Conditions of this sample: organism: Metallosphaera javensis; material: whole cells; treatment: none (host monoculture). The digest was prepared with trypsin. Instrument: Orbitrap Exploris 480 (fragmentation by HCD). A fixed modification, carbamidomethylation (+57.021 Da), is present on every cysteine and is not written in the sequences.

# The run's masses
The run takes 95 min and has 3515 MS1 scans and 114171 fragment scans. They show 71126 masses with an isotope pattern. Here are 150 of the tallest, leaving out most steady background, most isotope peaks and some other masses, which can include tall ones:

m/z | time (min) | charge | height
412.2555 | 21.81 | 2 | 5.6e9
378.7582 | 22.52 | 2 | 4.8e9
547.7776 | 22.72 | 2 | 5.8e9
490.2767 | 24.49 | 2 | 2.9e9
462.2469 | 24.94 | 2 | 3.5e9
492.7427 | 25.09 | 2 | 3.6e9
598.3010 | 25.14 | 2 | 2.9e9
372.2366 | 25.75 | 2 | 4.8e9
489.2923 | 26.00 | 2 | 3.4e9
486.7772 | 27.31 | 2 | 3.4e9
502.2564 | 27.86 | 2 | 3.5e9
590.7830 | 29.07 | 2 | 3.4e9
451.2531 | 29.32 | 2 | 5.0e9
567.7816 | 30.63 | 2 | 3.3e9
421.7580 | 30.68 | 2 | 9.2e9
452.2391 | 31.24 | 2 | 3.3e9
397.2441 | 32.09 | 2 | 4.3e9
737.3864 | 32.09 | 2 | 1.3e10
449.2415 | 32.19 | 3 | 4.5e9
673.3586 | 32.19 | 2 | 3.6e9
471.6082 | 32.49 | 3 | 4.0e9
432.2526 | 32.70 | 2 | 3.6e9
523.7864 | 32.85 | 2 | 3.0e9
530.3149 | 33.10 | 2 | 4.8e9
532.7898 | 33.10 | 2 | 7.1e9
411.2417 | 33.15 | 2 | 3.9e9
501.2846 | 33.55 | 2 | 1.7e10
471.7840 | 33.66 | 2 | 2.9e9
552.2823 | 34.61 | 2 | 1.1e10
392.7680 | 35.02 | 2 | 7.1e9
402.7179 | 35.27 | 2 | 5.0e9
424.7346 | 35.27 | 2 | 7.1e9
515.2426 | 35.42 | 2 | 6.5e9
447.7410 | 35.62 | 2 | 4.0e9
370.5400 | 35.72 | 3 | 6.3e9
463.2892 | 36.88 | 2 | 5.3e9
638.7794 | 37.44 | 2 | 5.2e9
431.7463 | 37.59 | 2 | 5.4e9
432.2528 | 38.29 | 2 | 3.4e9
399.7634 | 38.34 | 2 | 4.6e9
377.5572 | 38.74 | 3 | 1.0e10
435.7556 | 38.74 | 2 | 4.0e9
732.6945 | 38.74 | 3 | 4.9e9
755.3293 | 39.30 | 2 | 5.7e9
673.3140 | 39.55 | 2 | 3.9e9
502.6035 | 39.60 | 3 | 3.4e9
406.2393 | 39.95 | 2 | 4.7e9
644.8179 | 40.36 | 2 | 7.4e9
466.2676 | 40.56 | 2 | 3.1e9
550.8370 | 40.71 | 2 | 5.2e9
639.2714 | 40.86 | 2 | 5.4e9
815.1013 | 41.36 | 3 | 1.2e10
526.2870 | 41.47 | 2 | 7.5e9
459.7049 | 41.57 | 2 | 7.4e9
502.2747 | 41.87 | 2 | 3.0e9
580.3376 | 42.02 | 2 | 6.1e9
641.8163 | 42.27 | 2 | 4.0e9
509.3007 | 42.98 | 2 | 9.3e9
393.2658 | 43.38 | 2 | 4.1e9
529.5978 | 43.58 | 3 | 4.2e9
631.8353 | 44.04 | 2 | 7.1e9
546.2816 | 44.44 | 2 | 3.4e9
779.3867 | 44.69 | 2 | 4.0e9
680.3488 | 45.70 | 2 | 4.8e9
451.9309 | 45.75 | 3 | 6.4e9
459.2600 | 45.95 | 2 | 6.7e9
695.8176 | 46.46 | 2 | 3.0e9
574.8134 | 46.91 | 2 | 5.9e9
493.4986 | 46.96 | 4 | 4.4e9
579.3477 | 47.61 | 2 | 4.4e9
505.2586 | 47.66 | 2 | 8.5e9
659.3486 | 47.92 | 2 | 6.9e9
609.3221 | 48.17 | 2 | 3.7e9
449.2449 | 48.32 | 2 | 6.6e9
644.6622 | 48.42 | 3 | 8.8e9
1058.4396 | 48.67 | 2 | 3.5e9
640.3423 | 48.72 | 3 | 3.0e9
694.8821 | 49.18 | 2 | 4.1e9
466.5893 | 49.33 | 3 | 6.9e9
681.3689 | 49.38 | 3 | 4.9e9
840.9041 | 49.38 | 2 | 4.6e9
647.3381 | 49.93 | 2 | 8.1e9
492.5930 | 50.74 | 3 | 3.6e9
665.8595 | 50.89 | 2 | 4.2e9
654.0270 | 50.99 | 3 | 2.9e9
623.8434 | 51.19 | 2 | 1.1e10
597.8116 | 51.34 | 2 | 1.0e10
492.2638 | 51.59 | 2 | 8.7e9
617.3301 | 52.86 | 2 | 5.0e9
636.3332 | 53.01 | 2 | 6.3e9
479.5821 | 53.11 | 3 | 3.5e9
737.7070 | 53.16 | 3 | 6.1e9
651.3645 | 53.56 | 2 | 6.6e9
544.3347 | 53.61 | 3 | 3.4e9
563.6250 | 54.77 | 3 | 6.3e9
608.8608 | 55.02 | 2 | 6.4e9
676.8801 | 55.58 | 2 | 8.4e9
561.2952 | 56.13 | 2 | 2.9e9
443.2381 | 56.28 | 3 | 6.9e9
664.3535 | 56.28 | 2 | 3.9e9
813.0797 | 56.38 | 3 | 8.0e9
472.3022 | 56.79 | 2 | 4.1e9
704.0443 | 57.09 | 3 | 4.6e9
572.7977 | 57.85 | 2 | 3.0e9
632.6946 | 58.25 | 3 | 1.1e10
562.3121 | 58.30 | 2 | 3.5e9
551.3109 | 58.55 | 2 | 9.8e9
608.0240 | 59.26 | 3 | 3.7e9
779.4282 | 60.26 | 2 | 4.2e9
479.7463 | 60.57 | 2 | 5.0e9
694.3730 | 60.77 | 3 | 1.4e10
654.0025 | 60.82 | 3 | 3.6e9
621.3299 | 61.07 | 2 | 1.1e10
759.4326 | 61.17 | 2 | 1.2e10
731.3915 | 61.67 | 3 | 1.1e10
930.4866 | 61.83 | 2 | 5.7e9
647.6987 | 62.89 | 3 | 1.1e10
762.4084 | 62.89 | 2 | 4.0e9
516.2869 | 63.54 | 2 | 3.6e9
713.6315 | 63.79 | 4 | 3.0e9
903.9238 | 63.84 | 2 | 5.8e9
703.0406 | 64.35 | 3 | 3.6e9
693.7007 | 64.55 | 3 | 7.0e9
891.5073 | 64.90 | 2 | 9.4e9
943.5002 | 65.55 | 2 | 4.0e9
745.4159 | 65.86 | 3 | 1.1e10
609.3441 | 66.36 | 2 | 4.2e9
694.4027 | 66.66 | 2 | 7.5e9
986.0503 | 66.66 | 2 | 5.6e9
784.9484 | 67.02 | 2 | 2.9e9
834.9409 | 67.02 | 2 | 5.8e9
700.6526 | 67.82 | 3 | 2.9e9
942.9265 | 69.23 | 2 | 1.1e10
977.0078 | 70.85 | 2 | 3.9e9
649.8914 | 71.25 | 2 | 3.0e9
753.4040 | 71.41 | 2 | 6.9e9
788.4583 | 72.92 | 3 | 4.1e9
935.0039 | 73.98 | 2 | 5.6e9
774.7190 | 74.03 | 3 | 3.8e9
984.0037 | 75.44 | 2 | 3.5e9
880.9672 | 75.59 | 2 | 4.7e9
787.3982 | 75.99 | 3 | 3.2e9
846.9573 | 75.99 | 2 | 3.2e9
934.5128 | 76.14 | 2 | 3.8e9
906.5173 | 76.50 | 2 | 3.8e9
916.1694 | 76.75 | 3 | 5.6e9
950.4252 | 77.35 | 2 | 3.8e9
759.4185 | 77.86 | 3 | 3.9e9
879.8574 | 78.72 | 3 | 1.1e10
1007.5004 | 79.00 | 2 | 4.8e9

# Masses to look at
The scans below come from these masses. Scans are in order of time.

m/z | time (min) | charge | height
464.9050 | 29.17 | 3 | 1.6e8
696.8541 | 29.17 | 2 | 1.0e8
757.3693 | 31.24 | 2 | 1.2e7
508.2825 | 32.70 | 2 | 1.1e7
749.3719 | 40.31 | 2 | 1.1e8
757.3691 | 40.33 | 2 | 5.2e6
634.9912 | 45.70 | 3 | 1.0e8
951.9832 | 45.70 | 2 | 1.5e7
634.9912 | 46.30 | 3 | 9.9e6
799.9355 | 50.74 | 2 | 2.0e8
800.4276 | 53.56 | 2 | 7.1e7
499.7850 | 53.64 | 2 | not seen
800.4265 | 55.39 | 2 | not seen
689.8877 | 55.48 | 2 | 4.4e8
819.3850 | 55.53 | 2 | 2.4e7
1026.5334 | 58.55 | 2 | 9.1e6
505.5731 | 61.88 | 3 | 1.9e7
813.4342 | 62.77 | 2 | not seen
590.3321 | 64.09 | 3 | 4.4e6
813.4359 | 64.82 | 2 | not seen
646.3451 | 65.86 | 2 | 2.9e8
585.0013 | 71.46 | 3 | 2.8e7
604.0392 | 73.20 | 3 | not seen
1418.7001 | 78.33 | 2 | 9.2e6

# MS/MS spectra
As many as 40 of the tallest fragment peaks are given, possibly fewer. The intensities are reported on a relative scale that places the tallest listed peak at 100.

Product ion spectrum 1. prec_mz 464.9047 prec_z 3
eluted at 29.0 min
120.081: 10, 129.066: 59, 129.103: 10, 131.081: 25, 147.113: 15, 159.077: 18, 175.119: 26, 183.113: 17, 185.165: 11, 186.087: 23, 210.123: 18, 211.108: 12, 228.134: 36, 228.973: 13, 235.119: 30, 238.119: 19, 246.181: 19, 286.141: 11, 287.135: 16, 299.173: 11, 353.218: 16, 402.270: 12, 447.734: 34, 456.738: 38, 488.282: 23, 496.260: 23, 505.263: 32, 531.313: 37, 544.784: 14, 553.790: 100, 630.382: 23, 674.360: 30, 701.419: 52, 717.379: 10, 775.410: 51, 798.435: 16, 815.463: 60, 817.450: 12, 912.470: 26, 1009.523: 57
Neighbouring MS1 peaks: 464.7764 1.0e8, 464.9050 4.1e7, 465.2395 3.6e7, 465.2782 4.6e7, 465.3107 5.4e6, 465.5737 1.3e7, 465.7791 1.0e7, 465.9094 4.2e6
Assigned peaks: 129.066 (b2), 131.081 (int. GT-CO), 159.077 (int. GT), 175.119 (y1), 186.087 (b3), 235.119 (int. PH), 287.135 (b4), 447.734 (y7-H2O²⁺), 456.738 (y7²⁺), 488.282 (y4), 496.260 (y8-H2O²⁺), 505.263 (y8²⁺), 544.784 (y9-H2O²⁺), 553.790 (y9²⁺), 674.360 (y5), 775.410 (y6), 912.470 (y7), 1009.523 (y8)
Candidate sequences:
* GAGTPPHTWALER, probability 0.99

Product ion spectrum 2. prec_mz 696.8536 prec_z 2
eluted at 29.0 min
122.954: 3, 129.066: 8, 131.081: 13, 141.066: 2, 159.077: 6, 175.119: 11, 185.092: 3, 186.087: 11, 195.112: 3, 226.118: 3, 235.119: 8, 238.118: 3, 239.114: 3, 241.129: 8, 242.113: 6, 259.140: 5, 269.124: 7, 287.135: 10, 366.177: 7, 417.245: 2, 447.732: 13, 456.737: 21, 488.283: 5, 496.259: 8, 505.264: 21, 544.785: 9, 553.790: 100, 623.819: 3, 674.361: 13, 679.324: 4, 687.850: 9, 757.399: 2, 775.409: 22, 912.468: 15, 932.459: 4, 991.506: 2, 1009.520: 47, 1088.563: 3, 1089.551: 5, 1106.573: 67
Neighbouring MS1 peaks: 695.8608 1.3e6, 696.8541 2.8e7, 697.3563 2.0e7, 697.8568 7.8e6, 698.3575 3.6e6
The same neutral mass as scan 1, in a different charge state and at about the same time. Shared peaks include scan 1's y4, y5, y6, y7, y7²⁺, y8, y8²⁺ and y9²⁺.
Assigned peaks: 129.066 (b2), 131.081 (int. GT-CO), 141.066 (int. GT-H2O), 159.077 (int. GT), 175.119 (y1), 186.087 (b3), 195.112 (int. PP), 235.119 (int. PH), 239.114 (int. HT), 259.140 (a4), 269.124 (b4-H2O), 287.135 (b4), 366.177 (b5-H2O), 417.245 (y3), 447.732 (y7-H2O²⁺), 456.737 (y7²⁺), 488.283 (y4), 496.259 (y8-H2O²⁺), 505.264 (y8²⁺), 544.785 (y9-H2O²⁺), 553.790 (y9²⁺), 623.819 (y11-H2O²⁺), 674.361 (y5), 687.850 (precursor-H2O²⁺), 757.399 (y6-H2O), 775.409 (y6), 912.468 (y7), 991.506 (y8-H2O), 1009.520 (y8), 1088.563 (y9-H2O), 1089.551 (b11), 1106.573 (y9)
Candidate sequences:
* GAGTPPHTWALER, probability 0.99

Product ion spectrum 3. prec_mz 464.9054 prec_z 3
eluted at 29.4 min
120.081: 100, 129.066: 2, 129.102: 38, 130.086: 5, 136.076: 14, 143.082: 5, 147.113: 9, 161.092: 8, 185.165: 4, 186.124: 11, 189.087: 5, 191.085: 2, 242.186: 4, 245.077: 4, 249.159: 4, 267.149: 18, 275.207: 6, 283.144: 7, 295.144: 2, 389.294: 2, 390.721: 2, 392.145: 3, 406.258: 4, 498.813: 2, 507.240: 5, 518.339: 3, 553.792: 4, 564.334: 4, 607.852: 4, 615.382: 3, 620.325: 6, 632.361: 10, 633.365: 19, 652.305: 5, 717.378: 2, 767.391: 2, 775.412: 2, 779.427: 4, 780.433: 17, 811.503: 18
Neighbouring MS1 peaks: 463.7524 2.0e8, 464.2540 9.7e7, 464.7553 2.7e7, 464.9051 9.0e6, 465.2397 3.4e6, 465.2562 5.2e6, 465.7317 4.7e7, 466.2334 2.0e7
The same neutral mass as scan 2, in a different charge state and at about the same time. Recurring here: that scan's b2, y6 and y9²⁺.
Assigned peaks: 129.066 (b2), 553.792 (y9²⁺), 775.412 (y6)
Candidate sequences:
* GAGTPPHTWALER, probability 0.90

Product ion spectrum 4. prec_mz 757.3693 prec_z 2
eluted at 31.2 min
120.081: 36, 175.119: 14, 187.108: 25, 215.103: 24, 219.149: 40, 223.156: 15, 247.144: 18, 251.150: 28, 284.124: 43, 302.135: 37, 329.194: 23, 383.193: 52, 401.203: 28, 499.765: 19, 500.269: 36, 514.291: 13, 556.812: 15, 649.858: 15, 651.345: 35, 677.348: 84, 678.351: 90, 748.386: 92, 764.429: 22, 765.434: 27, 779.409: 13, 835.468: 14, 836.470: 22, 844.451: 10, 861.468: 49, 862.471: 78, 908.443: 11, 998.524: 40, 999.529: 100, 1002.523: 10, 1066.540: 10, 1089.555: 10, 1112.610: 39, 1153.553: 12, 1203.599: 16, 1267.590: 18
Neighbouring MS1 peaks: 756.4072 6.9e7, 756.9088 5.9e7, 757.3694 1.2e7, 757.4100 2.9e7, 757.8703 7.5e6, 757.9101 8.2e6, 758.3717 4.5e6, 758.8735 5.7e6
Assigned peaks: 120.081 (imm(F)), 175.119 (y1), 219.149 (a2), 247.144 (b2), 779.409 (y7), 844.451 (y8-CH4SO), 908.443 (y8), 1002.523 (y10-CH4SO), 1089.555 (y11-CH4SO), 1153.553 (y11), 1203.599 (y12-CH4SO), 1267.590 (y12)
Candidate sequences:
* FVNSGTEATM[Oxidation]TALR, probability 0.90

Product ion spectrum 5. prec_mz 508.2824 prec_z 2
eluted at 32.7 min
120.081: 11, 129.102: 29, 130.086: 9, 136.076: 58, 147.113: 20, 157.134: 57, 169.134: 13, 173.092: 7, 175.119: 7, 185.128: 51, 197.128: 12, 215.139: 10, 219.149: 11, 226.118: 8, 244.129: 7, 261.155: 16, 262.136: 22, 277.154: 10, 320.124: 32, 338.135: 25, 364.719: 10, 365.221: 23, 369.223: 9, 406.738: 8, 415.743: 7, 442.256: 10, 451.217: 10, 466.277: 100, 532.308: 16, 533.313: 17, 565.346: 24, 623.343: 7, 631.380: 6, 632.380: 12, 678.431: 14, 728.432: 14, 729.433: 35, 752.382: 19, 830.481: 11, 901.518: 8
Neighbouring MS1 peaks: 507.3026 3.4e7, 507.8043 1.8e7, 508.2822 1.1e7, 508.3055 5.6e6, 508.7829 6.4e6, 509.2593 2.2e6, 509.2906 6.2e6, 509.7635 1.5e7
Assigned peaks: 136.076 (imm(Y)), 175.119 (y1), 320.124 (b3-H2O), 338.135 (b3), 369.223 (y3), 451.217 (b4), 466.277 (y4), 565.346 (y5), 678.431 (y6)
Candidate sequences:
* SSYLVPPPR, probability 0.99

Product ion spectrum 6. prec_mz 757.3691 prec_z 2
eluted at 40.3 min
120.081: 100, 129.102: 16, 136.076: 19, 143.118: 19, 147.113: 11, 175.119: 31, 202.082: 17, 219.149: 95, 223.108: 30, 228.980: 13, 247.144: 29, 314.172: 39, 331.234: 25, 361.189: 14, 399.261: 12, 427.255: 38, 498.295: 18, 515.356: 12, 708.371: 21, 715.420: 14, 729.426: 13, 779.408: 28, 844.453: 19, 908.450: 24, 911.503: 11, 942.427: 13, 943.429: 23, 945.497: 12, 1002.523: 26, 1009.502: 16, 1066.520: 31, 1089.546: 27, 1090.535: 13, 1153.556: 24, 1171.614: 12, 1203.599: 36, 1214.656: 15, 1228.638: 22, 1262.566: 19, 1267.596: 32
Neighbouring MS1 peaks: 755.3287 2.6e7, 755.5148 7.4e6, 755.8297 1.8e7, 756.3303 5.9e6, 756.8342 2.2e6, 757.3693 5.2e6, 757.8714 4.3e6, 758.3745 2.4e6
Same precursor as scan 4, but 9 min later. The peaks in common include that scan's b2, y1, y7, y8, y11 and y12.
Assigned peaks: 120.081 (imm(F)), 175.119 (y1), 202.082 (int. NS), 219.149 (a2), 247.144 (b2), 361.189 (b3), 708.371 (y6), 779.408 (y7), 844.453 (y8-CH4SO), 908.450 (y8), 945.497 (y9-CH4SO), 1002.523 (y10-CH4SO), 1009.502 (y9), 1066.520 (y10), 1153.556 (y11), 1203.599 (y12-CH4SO), 1267.596 (y12)
Candidate sequences:
* FVNSGTEATM[Oxidation]TALR, probability 0.99

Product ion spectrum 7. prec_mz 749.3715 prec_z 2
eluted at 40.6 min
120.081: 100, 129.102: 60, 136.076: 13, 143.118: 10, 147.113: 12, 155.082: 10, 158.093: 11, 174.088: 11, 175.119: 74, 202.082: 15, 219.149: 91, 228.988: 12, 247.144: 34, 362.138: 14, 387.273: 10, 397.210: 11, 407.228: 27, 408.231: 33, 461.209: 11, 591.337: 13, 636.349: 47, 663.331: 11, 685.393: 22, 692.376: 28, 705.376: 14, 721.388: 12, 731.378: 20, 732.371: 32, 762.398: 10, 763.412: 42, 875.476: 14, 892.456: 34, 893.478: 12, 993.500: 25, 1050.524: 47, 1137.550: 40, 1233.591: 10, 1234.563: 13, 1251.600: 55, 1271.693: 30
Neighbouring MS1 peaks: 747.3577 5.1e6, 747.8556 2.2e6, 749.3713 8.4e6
Relative to scan 6, this peptide measures about 16.00 Da lighter. Recurring here: that scan's b2 and y1. Moved by the same mass: scan 6's y6 to 692.376, y7 to 763.412, y8 to 892.456, y9 to 993.500, y10 to 1050.524.
Assigned peaks: 120.081 (imm(F)), 158.093 (y1-NH3), 174.088 (int. NS-CO), 175.119 (y1), 202.082 (int. NS), 219.149 (a2), 247.144 (b2), 692.376 (y6), 763.412 (y7), 892.456 (y8), 993.500 (y9), 1050.524 (y10), 1137.550 (y11), 1233.591 (y12-H2O), 1234.563 (y12-NH3), 1251.600 (y12)
Candidate sequences:
* FVNSGTEATMTALR, probability 0.99

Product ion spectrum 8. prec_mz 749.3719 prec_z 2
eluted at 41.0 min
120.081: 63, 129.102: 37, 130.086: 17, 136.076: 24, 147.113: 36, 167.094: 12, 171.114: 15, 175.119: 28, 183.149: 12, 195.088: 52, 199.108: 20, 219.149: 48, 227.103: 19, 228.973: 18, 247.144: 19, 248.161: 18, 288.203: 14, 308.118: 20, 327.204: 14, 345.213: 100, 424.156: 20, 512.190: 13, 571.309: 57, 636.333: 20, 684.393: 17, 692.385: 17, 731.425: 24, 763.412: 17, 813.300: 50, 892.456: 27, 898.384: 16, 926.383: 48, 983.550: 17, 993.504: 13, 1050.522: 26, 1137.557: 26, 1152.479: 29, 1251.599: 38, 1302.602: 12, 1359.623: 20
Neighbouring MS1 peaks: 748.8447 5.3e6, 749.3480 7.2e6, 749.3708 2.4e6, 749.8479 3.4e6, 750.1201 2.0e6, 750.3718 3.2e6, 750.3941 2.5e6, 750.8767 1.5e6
The same precursor as scan 7 and at about the same time. The peaks in common include that scan's b2, y1, y7, y8, y9, y10, y11 and y12.
Assigned peaks: 120.081 (imm(F)), 175.119 (y1), 219.149 (a2), 247.144 (b2), 288.203 (y2), 763.412 (y7), 892.456 (y8), 993.504 (y9), 1050.522 (y10), 1137.557 (y11), 1251.599 (y12)
Candidate sequences:
* FVNSGTEATMTALR, probability 0.99

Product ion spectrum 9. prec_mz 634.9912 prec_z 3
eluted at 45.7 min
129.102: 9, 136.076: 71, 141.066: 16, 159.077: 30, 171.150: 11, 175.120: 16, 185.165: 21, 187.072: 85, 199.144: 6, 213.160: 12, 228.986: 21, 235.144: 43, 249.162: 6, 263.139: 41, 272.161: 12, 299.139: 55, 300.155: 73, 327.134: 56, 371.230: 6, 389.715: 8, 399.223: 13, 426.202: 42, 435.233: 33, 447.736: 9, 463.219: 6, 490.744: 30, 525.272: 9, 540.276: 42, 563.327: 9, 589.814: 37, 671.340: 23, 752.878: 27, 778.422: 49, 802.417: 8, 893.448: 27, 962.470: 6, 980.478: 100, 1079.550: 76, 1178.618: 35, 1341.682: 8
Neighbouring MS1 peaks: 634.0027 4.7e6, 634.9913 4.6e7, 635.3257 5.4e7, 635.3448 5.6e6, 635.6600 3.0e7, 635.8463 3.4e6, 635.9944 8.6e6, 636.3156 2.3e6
Assigned peaks: 136.076 (imm(Y)), 159.077 (a2), 171.150 (int. VV-CO), 175.120 (y1), 185.165 (int. LV-CO), 187.072 (b2), 199.144 (int. VV), 213.160 (int. LV), 235.144 (int. VY-CO), 263.139 (int. VY), 272.161 (a3), 299.139 (int. YY-CO), 300.155 (b3), 327.134 (int. YY), 371.230 (a4), 389.715 (y7²⁺), 399.223 (b4), 426.202 (int. VYY), 435.233 (y3), 490.744 (y9²⁺), 525.272 (int. VYYV), 540.276 (y10²⁺), 563.327 (y4), 589.814 (y11²⁺), 671.340 (y12²⁺), 752.878 (y13²⁺), 778.422 (y7), 802.417 (y14²⁺), 893.448 (y8), 962.470 (y9-H2O), 980.478 (y9), 1079.550 (y10), 1178.618 (y11), 1341.682 (y12)
Candidate sequences:
* GELVYYVVSDGSAKPYR, probability 0.99

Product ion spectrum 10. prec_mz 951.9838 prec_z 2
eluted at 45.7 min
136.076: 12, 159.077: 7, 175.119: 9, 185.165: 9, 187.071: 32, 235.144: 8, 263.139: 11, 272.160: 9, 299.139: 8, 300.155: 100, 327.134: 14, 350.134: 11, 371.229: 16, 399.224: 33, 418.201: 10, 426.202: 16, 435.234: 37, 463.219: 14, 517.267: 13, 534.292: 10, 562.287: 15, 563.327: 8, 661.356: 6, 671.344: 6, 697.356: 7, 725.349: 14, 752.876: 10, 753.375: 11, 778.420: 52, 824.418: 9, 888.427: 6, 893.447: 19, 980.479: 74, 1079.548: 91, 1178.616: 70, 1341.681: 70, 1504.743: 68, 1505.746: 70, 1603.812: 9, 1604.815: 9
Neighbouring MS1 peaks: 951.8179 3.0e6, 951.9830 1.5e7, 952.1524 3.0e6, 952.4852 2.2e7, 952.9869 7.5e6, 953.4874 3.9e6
The same neutral mass as scan 9, at another charge and at about the same time. Shared peaks include that scan's y7, y8, y9, y10, y11, y12, y12²⁺ and y13²⁺.
Assigned peaks: 136.076 (imm(Y)), 159.077 (a2), 175.119 (y1), 187.071 (b2), 235.144 (int. VY-CO), 263.139 (int. VY), 272.160 (a3), 299.139 (int. YY-CO), 300.155 (b3), 327.134 (int. YY), 371.229 (a4), 399.224 (b4), 426.202 (int. VYY), 435.234 (y3), 534.292 (a5), 562.287 (b5), 563.327 (y4), 671.344 (y12²⁺), 697.356 (a6), 725.349 (b6), 752.876 (y13²⁺), 753.375 (y13²⁺ iso1), 778.420 (y7), 824.418 (b7), 893.447 (y8), 980.479 (y9), 1079.548 (y10), 1178.616 (y11), 1341.681 (y12), 1504.743 (y13), 1505.746 (y13 iso1), 1603.812 (y14), 1604.815 (y14 iso1)
Candidate sequences:
* GELVYYVVSDGSAKPYR, probability 0.99

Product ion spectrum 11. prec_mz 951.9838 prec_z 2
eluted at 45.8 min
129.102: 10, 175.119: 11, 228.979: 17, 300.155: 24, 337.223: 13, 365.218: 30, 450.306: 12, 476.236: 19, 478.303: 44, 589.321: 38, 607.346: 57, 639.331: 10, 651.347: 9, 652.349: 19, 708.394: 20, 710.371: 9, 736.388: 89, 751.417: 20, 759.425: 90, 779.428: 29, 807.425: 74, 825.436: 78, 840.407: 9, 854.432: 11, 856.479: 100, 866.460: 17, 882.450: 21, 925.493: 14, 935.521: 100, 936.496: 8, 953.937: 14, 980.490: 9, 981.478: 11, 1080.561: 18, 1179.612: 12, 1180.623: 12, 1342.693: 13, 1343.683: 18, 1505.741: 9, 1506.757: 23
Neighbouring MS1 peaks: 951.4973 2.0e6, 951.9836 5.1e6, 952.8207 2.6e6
Same precursor as scan 10 and at about the same time. Shared peaks include that scan's b3, y1 and y9.
Assigned peaks: 175.119 (y1), 300.155 (b3), 980.490 (y9)
Candidate sequences:
* GELVYYVVSDGSAKPYR, probability 0.60
* other, probability 0.40

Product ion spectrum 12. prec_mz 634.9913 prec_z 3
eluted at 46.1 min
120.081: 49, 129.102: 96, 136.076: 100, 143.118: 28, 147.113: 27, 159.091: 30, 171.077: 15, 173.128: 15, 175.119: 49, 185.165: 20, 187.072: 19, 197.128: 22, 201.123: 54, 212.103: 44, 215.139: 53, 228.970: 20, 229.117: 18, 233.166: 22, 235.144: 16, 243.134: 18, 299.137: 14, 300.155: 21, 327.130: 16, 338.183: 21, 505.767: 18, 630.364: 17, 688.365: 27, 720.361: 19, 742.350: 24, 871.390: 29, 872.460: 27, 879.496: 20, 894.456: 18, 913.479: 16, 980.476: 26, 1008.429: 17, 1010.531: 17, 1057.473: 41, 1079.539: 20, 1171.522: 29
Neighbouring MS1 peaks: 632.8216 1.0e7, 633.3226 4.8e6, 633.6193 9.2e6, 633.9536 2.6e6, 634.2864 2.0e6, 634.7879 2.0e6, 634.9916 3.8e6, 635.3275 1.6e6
The same precursor as scan 9 and at about the same time. Recurring here: that scan's b2, b3, y1, y9 and y10.
Assigned peaks: 136.076 (imm(Y)), 175.119 (y1), 187.072 (b2), 300.155 (b3), 338.183 (y2), 980.476 (y9), 1010.531 (b9), 1079.539 (y10)
Candidate sequences:
* GELVYYVVSDGSAKPYR, probability 0.90

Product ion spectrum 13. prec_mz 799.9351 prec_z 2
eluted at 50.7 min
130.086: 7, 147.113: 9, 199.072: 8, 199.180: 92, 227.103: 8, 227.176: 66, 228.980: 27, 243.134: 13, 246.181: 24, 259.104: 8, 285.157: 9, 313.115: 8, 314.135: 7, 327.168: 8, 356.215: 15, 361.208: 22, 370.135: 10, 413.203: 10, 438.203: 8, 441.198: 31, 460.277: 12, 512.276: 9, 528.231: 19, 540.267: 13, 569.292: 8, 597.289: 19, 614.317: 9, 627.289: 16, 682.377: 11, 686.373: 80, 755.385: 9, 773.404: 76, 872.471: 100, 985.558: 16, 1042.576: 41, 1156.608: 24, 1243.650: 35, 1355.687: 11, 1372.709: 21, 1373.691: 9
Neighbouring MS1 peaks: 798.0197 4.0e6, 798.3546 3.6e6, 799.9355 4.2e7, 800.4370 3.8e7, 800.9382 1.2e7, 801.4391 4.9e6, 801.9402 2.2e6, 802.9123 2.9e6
Assigned peaks: 130.086 (y1-NH3), 147.113 (y1), 199.180 (a2), 227.103 (int. PE), 227.176 (b2), 243.134 (int. LE), 246.181 (y2), 259.104 (int. SNG), 285.157 (int. NGI), 314.135 (int. SPE), 356.215 (b3), 361.208 (y3), 413.203 (int. VSPE), 441.198 (int. PEVD), 460.277 (y4), 540.267 (b5-NH3), 597.289 (b6-NH3), 614.317 (b6), 686.373 (y6), 755.385 (y7-H2O), 773.404 (y7), 872.471 (y8), 985.558 (y9), 1042.576 (y10), 1156.608 (y11), 1243.650 (y12), 1372.709 (y13)
Candidate sequences:
* LLESNGIVSPEVDVK, probability 0.99

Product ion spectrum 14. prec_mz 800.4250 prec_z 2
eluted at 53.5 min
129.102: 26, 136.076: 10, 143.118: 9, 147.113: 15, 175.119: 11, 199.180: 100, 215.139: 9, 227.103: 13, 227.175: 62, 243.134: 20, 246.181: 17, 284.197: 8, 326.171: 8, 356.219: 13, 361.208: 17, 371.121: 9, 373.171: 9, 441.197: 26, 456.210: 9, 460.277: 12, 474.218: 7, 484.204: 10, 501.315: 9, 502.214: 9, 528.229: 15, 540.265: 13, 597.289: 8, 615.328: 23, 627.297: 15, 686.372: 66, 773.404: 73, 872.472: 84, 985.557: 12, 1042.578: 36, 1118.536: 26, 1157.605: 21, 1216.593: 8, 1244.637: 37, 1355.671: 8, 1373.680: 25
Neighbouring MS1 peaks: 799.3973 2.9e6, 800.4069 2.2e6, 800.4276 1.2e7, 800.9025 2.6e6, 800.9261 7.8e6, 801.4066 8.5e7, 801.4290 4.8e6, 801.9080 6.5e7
Relative to scan 13, the neutral mass is about 0.98 Da heavier. The peaks in common include scan 13's y2, y3, y4, y6, y7, y8, y9 and y10. Shifted by that mass: scan 13's y11 to 1157.605, y12 to 1244.637, y13 to 1373.680.
Assigned peaks: 129.102 (y1-H2O), 147.113 (y1), 199.180 (a2), 215.139 (int. LE-CO), 227.103 (int. PE), 227.175 (b2), 243.134 (int. LE), 246.181 (y2), 326.171 (int. PEV), 356.219 (b3), 361.208 (y3), 373.171 (int. SN[Deamidated]GI), 441.197 (int. PEVD), 460.277 (y4), 540.265 (b5-H2O), 597.289 (b6-H2O), 686.372 (y6), 773.404 (y7), 872.472 (y8), 985.557 (y9), 1042.578 (y10), 1157.605 (y11), 1244.637 (y12), 1355.671 (y13-H2O), 1373.680 (y13)
Candidate sequences:
* LLESN[Deamidated]GIVSPEVDVK, probability 0.99

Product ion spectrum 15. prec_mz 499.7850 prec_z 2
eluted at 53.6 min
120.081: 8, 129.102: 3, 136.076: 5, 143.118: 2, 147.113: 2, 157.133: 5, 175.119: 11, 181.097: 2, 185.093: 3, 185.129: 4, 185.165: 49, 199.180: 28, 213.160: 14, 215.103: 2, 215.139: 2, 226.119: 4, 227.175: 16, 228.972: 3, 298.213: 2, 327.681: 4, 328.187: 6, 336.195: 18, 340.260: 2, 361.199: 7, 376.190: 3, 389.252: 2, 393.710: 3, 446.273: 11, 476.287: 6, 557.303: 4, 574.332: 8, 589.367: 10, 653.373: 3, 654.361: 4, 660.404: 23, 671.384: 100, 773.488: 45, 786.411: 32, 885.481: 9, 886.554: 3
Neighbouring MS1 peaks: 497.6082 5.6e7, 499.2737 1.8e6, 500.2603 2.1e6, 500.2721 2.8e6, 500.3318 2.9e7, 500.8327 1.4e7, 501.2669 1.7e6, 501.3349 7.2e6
Assigned peaks: 175.119 (y1), 185.165 (a2), 213.160 (b2), 215.103 (int. VD), 215.139 (int. TI), 226.119 (int. PQ), 327.681 (y6-NH3²⁺), 328.187 (b3), 336.195 (y6²⁺), 389.252 (y3), 393.710 (y7²⁺), 446.273 (y4), 557.303 (y5-NH3), 574.332 (y5), 653.373 (y6-H2O), 654.361 (y6-NH3), 671.384 (y6), 786.411 (y7), 885.481 (y8)
Candidate sequences:
* IVDPQGTIR, probability 0.99

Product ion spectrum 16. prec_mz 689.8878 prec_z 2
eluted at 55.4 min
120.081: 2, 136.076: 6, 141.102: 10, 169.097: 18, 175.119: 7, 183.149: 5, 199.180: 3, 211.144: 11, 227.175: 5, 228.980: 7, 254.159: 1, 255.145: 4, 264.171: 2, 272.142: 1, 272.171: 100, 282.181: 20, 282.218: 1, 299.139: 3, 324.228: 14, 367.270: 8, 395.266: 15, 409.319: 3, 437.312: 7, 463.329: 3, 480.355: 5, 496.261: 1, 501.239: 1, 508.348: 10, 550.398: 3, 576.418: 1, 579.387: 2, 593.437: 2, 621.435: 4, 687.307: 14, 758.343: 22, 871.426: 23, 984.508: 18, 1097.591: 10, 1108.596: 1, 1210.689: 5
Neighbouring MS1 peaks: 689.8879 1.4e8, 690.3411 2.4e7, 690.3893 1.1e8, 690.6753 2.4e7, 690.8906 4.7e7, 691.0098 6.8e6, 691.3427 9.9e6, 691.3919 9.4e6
Assigned peaks: 141.102 (a2), 169.097 (b2), 175.119 (y1), 183.149 (int. PL-CO), 199.180 (int. LL-CO), 211.144 (int. PL), 227.175 (int. LL), 254.159 (y2-H2O), 255.145 (y2-NH3), 264.171 (b3-H2O), 272.171 (y2), 282.181 (b3), 324.228 (int. PLL), 367.270 (a4), 395.266 (b4), 437.312 (int. PLLL), 480.355 (a5), 501.239 (y4), 508.348 (b5), 550.398 (int. PLLLL), 593.437 (a6), 621.435 (b6), 687.307 (y6), 758.343 (y7), 871.426 (y8), 984.508 (y9), 1097.591 (y10), 1210.689 (y11)
Candidate sequences:
* APLLLLAGENDPR, probability 0.99

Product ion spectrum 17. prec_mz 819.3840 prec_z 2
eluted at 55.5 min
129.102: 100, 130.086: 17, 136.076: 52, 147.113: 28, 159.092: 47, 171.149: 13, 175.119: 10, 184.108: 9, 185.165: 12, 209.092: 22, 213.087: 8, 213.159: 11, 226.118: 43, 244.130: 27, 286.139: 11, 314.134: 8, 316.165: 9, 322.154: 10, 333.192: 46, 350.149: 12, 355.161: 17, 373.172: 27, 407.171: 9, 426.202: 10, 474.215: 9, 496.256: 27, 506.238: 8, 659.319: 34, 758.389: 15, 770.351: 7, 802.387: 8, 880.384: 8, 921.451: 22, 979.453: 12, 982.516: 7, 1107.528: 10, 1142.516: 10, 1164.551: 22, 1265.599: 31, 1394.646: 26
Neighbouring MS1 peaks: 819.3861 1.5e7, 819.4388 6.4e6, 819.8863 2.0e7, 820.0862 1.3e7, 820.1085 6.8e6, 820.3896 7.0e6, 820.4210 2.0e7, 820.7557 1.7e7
Assigned peaks: 129.102 (y1-H2O), 130.086 (y1-NH3), 136.076 (imm(Y)), 147.113 (y1), 159.092 (imm(W)), 226.118 (b2-H2O), 244.130 (b2), 316.165 (y2-NH3), 322.154 (int. WY-CO), 333.192 (y2), 350.149 (int. WY), 355.161 (b3-H2O), 373.172 (b3), 407.171 (int. GWY), 426.202 (int. YVY), 474.215 (b4), 496.256 (y3), 506.238 (int. GWYV), 659.319 (y4), 758.389 (y5), 880.384 (b7), 921.451 (y6), 979.453 (b8), 1107.528 (y7), 1142.516 (b9), 1164.551 (y8), 1265.599 (y9), 1394.646 (y10)
Candidate sequences:
* DKETGWYVYYWK, probability 0.99

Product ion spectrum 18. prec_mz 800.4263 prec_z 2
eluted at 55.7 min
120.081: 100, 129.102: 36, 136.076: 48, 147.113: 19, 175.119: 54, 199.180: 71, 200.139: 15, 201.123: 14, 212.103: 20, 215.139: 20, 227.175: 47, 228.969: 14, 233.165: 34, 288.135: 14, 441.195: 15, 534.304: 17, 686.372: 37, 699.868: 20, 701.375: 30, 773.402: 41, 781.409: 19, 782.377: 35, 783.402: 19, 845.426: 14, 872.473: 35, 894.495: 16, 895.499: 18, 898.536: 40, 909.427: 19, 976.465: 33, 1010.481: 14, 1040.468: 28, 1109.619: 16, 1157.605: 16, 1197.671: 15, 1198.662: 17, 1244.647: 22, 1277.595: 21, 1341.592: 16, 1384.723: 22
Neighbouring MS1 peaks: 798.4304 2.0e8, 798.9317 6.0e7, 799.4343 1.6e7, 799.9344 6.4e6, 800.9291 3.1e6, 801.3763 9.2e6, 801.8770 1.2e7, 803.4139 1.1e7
Same precursor as scan 14, but 2 min later. The peaks in common include that scan's b2, y1, y6, y7, y8, y11 and y12.
Assigned peaks: 129.102 (y1-H2O), 147.113 (y1), 199.180 (a2), 227.175 (b2), 441.195 (int. PEVD), 686.372 (y6), 773.402 (y7), 872.473 (y8), 1157.605 (y11), 1244.647 (y12)
Candidate sequences:
* LLESN[Deamidated]GIVSPEVDVK, probability 0.95

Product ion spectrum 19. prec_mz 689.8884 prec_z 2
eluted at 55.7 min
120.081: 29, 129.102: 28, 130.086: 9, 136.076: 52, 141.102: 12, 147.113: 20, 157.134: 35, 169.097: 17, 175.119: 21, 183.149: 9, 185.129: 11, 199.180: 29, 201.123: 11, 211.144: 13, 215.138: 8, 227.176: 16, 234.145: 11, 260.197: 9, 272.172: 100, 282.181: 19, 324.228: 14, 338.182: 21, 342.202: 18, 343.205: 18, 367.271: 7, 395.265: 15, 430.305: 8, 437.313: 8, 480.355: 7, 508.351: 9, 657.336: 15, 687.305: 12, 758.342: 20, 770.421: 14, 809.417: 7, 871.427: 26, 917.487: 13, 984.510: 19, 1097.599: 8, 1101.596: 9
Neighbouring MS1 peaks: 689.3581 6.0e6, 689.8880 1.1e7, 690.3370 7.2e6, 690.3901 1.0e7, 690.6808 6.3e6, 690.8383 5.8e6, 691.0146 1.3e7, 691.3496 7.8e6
The same precursor as scan 16 and at about the same time. Shared peaks include scan 16's b5, y1, y2, y6, y7, y8, y9 and y10.
Assigned peaks: 141.102 (a2), 169.097 (b2), 175.119 (y1), 272.172 (y2), 282.181 (b3), 324.228 (int. PLL), 367.271 (a4), 395.265 (b4), 437.313 (int. PLLL), 480.355 (a5), 508.351 (b5), 687.305 (y6), 758.342 (y7), 871.427 (y8), 984.510 (y9), 1097.599 (y10)
Candidate sequences:
* APLLLLAGENDPR, probability 0.99

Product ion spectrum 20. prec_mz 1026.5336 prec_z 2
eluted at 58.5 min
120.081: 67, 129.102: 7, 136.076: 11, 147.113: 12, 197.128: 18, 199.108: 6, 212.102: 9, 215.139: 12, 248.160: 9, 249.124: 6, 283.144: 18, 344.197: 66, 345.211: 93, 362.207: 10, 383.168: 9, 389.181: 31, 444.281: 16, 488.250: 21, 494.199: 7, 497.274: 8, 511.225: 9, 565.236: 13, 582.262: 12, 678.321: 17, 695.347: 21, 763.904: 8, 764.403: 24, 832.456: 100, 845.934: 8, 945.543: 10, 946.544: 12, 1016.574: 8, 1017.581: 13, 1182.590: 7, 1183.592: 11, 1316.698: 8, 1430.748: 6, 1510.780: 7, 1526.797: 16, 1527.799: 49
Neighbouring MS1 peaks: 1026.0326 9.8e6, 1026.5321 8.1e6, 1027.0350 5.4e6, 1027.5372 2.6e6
Assigned peaks: 120.081 (imm(F)), 129.102 (y1-H2O), 136.076 (imm(Y)), 147.113 (y1), 249.124 (b2), 444.281 (y4), 763.904 (y14²⁺), 764.403 (y14²⁺ iso1), 1316.698 (y12), 1526.797 (y14), 1527.799 (y14 iso1)
Candidate sequences:
* TFYLPILM[Oxidation]GEEPSLPSIK isolated at M+1, probability 0.25
* other, probability 0.75

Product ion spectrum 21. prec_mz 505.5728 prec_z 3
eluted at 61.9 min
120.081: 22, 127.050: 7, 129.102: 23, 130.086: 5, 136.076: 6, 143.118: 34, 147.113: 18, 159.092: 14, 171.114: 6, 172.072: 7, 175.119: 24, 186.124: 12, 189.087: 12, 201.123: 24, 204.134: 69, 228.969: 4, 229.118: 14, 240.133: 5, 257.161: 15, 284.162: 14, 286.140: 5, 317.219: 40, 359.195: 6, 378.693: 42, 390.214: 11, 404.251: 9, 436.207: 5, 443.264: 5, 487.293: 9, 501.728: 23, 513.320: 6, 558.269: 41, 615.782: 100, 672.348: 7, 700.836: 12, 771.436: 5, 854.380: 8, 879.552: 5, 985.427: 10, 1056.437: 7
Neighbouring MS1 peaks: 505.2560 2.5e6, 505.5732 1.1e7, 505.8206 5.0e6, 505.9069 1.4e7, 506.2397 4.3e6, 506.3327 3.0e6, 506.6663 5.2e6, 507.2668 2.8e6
Assigned peaks: 120.081 (imm(F)), 136.076 (imm(Y)), 143.118 (int. GI-CO), 171.114 (int. GI), 172.072 (b3), 175.119 (y1), 201.123 (int. ID-CO), 229.118 (int. ID), 286.140 (int. GID), 378.693 (y5²⁺), 436.207 (y6²⁺), 501.728 (y7²⁺), 558.269 (y8²⁺), 615.782 (y9²⁺), 700.836 (y11²⁺), 854.380 (y6-NH3), 985.427 (y7-NH3)
Candidate sequences:
* GGGIDIMDYFRDR, probability 0.99

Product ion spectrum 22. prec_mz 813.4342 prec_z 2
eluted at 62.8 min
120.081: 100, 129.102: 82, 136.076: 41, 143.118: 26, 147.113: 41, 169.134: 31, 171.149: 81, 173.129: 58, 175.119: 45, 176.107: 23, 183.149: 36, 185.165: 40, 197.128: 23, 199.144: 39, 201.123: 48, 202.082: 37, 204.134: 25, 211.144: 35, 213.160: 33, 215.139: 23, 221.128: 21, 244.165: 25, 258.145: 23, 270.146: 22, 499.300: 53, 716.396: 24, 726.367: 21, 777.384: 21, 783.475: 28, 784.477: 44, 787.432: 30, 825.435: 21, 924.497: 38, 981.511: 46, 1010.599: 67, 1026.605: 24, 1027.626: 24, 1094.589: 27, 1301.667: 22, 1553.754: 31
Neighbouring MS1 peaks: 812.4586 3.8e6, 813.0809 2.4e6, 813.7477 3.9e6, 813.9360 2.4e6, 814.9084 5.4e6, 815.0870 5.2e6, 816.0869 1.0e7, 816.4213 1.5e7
Assigned peaks: 129.102 (y1-H2O), 136.076 (imm(Y)), 147.113 (y1), 173.129 (a2), 201.123 (b2), 270.146 (b3-H2O), 726.367 (y6), 825.435 (y7), 924.497 (y8)
Candidate sequences:
* SISLSDVVVSDTIYK, probability 0.90
Looks chimeric with: VVSNIEEISEQDLGHAALVEER (3+), giving 175.119 (y1), 199.144 (b2), 716.396 (y6), 787.432 (y7), 981.511 (y9), 1094.589 (y10), 1553.754 (y14)

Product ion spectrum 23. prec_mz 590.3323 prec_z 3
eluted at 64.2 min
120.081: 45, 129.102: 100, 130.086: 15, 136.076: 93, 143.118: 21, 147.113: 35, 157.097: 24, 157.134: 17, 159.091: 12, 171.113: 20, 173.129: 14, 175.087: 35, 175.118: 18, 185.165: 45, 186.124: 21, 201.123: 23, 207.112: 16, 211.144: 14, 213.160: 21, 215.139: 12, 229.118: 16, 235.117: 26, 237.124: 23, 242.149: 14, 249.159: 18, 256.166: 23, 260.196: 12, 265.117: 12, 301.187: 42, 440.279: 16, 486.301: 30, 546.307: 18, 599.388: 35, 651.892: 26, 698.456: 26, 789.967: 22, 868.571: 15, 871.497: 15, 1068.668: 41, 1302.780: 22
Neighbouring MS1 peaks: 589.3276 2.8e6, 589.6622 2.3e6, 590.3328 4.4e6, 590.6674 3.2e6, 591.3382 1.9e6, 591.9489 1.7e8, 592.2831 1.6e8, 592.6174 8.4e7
Assigned peaks: 129.102 (y1-H2O), 130.086 (y1-NH3), 147.113 (y1), 159.091 (imm(W)), 186.124 (y2-H2O), 201.123 (a2), 229.118 (b2), 301.187 (y3), 486.301 (y5), 599.388 (y6), 698.456 (y7)
Candidate sequences:
* LDW[Oxidation]EVELGIVIGKPGK, probability 0.35
* other, probability 0.65

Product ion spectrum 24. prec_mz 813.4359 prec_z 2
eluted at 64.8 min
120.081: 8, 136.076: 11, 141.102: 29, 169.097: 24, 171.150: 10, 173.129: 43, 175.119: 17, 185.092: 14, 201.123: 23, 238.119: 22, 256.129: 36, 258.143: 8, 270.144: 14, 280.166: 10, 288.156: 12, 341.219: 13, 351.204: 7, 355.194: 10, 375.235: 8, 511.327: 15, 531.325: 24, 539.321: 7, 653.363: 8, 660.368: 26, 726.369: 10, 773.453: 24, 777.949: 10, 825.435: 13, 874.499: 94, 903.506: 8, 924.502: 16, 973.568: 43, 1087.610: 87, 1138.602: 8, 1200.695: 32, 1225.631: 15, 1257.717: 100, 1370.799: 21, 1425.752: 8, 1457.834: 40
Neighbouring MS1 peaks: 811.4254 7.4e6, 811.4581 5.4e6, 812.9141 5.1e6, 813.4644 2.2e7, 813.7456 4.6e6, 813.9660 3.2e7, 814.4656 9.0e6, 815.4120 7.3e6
The same precursor as scan 22, but 2 min later. Recurring here: that scan's b2, y6, y7 and y8.
Assigned peaks: 136.076 (imm(Y)), 173.129 (a2), 201.123 (b2), 270.144 (b3-H2O), 288.156 (b3), 726.369 (y6), 825.435 (y7), 924.502 (y8), 1138.602 (y10), 1225.631 (y11), 1425.752 (y13)
Candidate sequences:
* SISLSDVVVSDTIYK, probability 0.99

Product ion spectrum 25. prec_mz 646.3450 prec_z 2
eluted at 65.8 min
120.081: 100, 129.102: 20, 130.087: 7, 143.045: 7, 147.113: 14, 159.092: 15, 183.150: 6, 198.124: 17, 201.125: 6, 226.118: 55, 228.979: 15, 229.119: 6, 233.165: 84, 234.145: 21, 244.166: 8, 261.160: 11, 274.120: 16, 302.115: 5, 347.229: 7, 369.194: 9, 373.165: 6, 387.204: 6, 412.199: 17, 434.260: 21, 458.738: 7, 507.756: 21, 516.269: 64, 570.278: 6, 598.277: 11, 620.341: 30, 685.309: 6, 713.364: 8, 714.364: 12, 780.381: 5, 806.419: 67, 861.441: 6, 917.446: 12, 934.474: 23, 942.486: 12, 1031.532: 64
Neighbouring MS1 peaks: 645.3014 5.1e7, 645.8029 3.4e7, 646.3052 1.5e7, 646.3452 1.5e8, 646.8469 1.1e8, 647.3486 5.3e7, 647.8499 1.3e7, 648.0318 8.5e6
Assigned peaks: 120.081 (imm(F)), 129.102 (y1-H2O), 130.087 (y1-NH3), 147.113 (y1), 159.092 (imm(W)), 198.124 (int. PQ-CO), 201.125 (int. SL), 226.118 (int. PQ), 233.165 (a2), 234.145 (y2), 261.160 (b2), 274.120 (int. WS), 347.229 (y3), 369.194 (int. WSL-H2O), 373.165 (int. WW), 387.204 (int. WSL), 412.199 (int. PQW), 434.260 (y4), 458.738 (y7-H2O²⁺), 507.756 (y8-NH3²⁺), 516.269 (y8²⁺), 598.277 (int. PQWW), 620.341 (y5), 685.309 (int. PQWWS), 806.419 (y6), 917.446 (y7-NH3), 934.474 (y7), 1031.532 (y8)
Candidate sequences:
* FLPQWWSLSK, probability 0.99

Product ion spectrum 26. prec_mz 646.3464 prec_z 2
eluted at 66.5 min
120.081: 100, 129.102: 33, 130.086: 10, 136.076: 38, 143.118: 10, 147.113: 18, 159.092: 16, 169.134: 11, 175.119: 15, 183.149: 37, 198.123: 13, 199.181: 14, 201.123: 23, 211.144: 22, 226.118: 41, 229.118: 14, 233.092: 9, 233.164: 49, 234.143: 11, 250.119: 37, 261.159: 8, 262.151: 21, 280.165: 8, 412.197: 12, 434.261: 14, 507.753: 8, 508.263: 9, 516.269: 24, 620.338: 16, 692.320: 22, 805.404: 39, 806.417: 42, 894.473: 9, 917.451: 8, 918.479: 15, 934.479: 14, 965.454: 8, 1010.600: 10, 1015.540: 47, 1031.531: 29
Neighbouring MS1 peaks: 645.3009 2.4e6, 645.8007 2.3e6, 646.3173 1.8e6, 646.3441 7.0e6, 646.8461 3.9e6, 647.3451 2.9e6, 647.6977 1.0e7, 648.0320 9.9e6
Same precursor as scan 25. Shared peaks include that scan's y1, y2, y4, y5, y6, y7, y8 and y8²⁺.
Assigned peaks: 120.081 (imm(F)), 129.102 (y1-H2O), 130.086 (y1-NH3), 147.113 (y1), 159.092 (imm(W)), 183.149 (int. LP-CO), 198.123 (int. PQ-CO), 201.123 (int. SL), 211.144 (int. LP), 226.118 (int. PQ), 233.164 (a2), 234.143 (y2), 261.159 (b2), 412.197 (int. PQW), 434.261 (y4), 507.753 (y8-NH3²⁺), 516.269 (y8²⁺), 620.338 (y5), 806.417 (y6), 917.451 (y7-NH3), 934.479 (y7), 1031.531 (y8)
Candidate sequences:
* FLPQWWSLSK, probability 0.99

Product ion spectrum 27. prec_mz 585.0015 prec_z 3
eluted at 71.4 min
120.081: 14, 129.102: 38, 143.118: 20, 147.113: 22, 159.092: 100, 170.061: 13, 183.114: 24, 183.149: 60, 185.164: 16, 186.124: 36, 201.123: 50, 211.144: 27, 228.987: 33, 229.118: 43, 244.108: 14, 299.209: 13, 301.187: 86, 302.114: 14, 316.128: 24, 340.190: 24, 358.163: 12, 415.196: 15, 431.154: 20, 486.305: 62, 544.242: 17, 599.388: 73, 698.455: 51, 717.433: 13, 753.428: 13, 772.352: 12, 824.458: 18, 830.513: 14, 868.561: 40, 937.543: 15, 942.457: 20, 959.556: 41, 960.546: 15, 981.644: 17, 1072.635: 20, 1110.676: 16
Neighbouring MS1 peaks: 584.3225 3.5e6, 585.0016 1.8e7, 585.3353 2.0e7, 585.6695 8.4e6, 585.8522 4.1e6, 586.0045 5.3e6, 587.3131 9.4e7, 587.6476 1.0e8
Assigned peaks: 129.102 (y1-H2O), 147.113 (y1), 159.092 (imm(W)), 186.124 (y2-H2O), 201.123 (a2), 229.118 (b2), 299.209 (int. IGK), 301.187 (y3), 302.114 (int. DW), 316.128 (int. WE), 358.163 (int. EVE), 415.196 (b3), 431.154 (int. DWE), 486.305 (y5), 544.242 (b4), 599.388 (y6), 698.455 (y7), 772.352 (b6), 868.561 (y9), 942.457 (b8), 981.644 (y10)
Candidate sequences:
* LDWEVELGIVIGKPGK, probability 0.99

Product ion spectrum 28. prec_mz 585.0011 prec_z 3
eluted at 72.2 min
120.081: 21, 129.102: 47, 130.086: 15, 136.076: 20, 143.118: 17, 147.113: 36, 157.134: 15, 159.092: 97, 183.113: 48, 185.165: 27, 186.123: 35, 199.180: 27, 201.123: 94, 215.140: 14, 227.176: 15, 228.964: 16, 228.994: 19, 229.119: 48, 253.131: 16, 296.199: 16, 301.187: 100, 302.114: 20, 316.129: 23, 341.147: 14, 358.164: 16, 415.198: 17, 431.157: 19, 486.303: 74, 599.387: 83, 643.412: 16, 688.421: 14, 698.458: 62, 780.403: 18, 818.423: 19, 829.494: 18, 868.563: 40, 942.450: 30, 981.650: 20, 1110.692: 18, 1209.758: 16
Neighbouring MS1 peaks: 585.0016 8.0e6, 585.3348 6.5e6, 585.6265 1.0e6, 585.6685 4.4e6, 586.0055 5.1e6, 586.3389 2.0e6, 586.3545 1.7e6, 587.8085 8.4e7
The same precursor as scan 27. Recurring here: scan 27's b8, y1, y3, y5, y6, y7, y9 and y10.
Assigned peaks: 129.102 (y1-H2O), 130.086 (y1-NH3), 147.113 (y1), 159.092 (imm(W)), 186.123 (y2-H2O), 201.123 (a2), 229.119 (b2), 301.187 (y3), 302.114 (int. DW), 316.129 (int. WE), 358.164 (int. EVE), 415.198 (b3), 431.157 (int. DWE), 486.303 (y5), 599.387 (y6), 698.458 (y7), 868.563 (y9), 942.450 (b8), 981.650 (y10), 1110.692 (y11), 1209.758 (y12)
Candidate sequences:
* LDWEVELGIVIGKPGK, probability 0.99

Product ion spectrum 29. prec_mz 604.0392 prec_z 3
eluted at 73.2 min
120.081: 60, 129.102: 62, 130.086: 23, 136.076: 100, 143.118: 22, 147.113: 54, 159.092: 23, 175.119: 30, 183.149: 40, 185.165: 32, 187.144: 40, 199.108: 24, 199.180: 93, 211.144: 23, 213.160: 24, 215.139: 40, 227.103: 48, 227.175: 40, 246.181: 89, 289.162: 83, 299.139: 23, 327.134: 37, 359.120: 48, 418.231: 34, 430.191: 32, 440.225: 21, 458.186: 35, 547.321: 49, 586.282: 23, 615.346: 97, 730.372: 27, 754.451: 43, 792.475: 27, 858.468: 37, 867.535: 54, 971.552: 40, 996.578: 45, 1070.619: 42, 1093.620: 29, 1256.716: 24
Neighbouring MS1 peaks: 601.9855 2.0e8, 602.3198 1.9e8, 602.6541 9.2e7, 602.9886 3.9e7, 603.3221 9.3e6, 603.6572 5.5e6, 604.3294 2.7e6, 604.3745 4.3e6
Assigned peaks: 175.119 (y1), 199.180 (a2), 227.175 (b2), 615.346 (y5), 730.372 (y6), 792.475 (y14²⁺), 858.468 (y7), 971.552 (y8), 1070.619 (y9), 1256.716 (y11)
Candidate sequences:
* ILTLLSVVLKDPEITR, probability 0.99

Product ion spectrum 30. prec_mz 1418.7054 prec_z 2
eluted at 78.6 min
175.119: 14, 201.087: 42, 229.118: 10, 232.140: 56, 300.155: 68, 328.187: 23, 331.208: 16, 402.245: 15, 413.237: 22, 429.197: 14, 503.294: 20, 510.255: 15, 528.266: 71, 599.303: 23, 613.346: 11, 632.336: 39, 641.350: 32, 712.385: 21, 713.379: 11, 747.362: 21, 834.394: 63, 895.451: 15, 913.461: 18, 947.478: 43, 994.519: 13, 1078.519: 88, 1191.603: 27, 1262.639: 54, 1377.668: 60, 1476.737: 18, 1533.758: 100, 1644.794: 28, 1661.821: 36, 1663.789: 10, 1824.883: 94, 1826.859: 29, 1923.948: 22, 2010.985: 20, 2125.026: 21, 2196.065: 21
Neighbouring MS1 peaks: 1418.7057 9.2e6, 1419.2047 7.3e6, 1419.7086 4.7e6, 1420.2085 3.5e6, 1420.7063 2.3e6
Assigned peaks: 201.087 (b2), 229.118 (int. EV), 300.155 (b3), 328.187 (int. VID), 413.237 (b4), 503.294 (y5), 510.255 (b5-H2O), 528.266 (b5), 632.336 (y6), 641.350 (b6), 712.385 (b7), 747.362 (y7), 834.394 (y8), 895.451 (b9-H2O), 913.461 (b9), 947.478 (y9), 994.519 (b10-H2O), 1078.519 (y10), 1191.603 (y11), 1262.639 (y12), 1377.668 (y13), 1476.737 (y14), 1533.758 (y15), 1644.794 (y16-NH3), 1661.821 (y16), 1824.883 (y17), 1923.948 (y18), 2010.985 (y19), 2125.026 (y20), 2196.065 (y21)
Candidate sequences:
* AEVIDIANSVYQGVDAIMLSDET[Formyl]AVGK, probability 0.65
* other, probability 0.35

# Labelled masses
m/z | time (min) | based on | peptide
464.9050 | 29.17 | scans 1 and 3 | GAGTPPHTWALER
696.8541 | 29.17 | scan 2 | GAGTPPHTWALER
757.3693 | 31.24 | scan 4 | FVNSGTEATM[Oxidation]TALR
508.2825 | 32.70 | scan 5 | SSYLVPPPR
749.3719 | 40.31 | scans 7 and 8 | FVNSGTEATMTALR
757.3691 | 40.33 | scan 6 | FVNSGTEATM[Oxidation]TALR
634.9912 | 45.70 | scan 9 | GELVYYVVSDGSAKPYR
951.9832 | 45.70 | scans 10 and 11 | GELVYYVVSDGSAKPYR
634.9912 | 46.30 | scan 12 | GELVYYVVSDGSAKPYR
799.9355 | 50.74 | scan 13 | LLESNGIVSPEVDVK
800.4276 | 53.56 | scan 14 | LLESN[Deamidated]GIVSPEVDVK
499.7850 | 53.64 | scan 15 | IVDPQGTIR
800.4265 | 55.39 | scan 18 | LLESN[Deamidated]GIVSPEVDVK
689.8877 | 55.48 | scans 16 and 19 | APLLLLAGENDPR
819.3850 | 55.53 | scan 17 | DKETGWYVYYWK
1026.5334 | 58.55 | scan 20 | TFYLPILM[Oxidation]GEEPSLPSIK isolated at M+1 (only a guess)
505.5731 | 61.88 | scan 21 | GGGIDIMDYFRDR
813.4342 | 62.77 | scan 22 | SISLSDVVVSDTIYK
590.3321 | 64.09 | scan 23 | LDW[Oxidation]EVELGIVIGKPGK (only a guess)
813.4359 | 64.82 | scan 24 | SISLSDVVVSDTIYK
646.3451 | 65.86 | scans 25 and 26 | FLPQWWSLSK
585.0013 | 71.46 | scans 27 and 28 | LDWEVELGIVIGKPGK
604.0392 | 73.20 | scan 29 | ILTLLSVVLKDPEITR
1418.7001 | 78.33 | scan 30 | AEVIDIANSVYQGVDAIMLSDET[Formyl]AVGK (uncertain)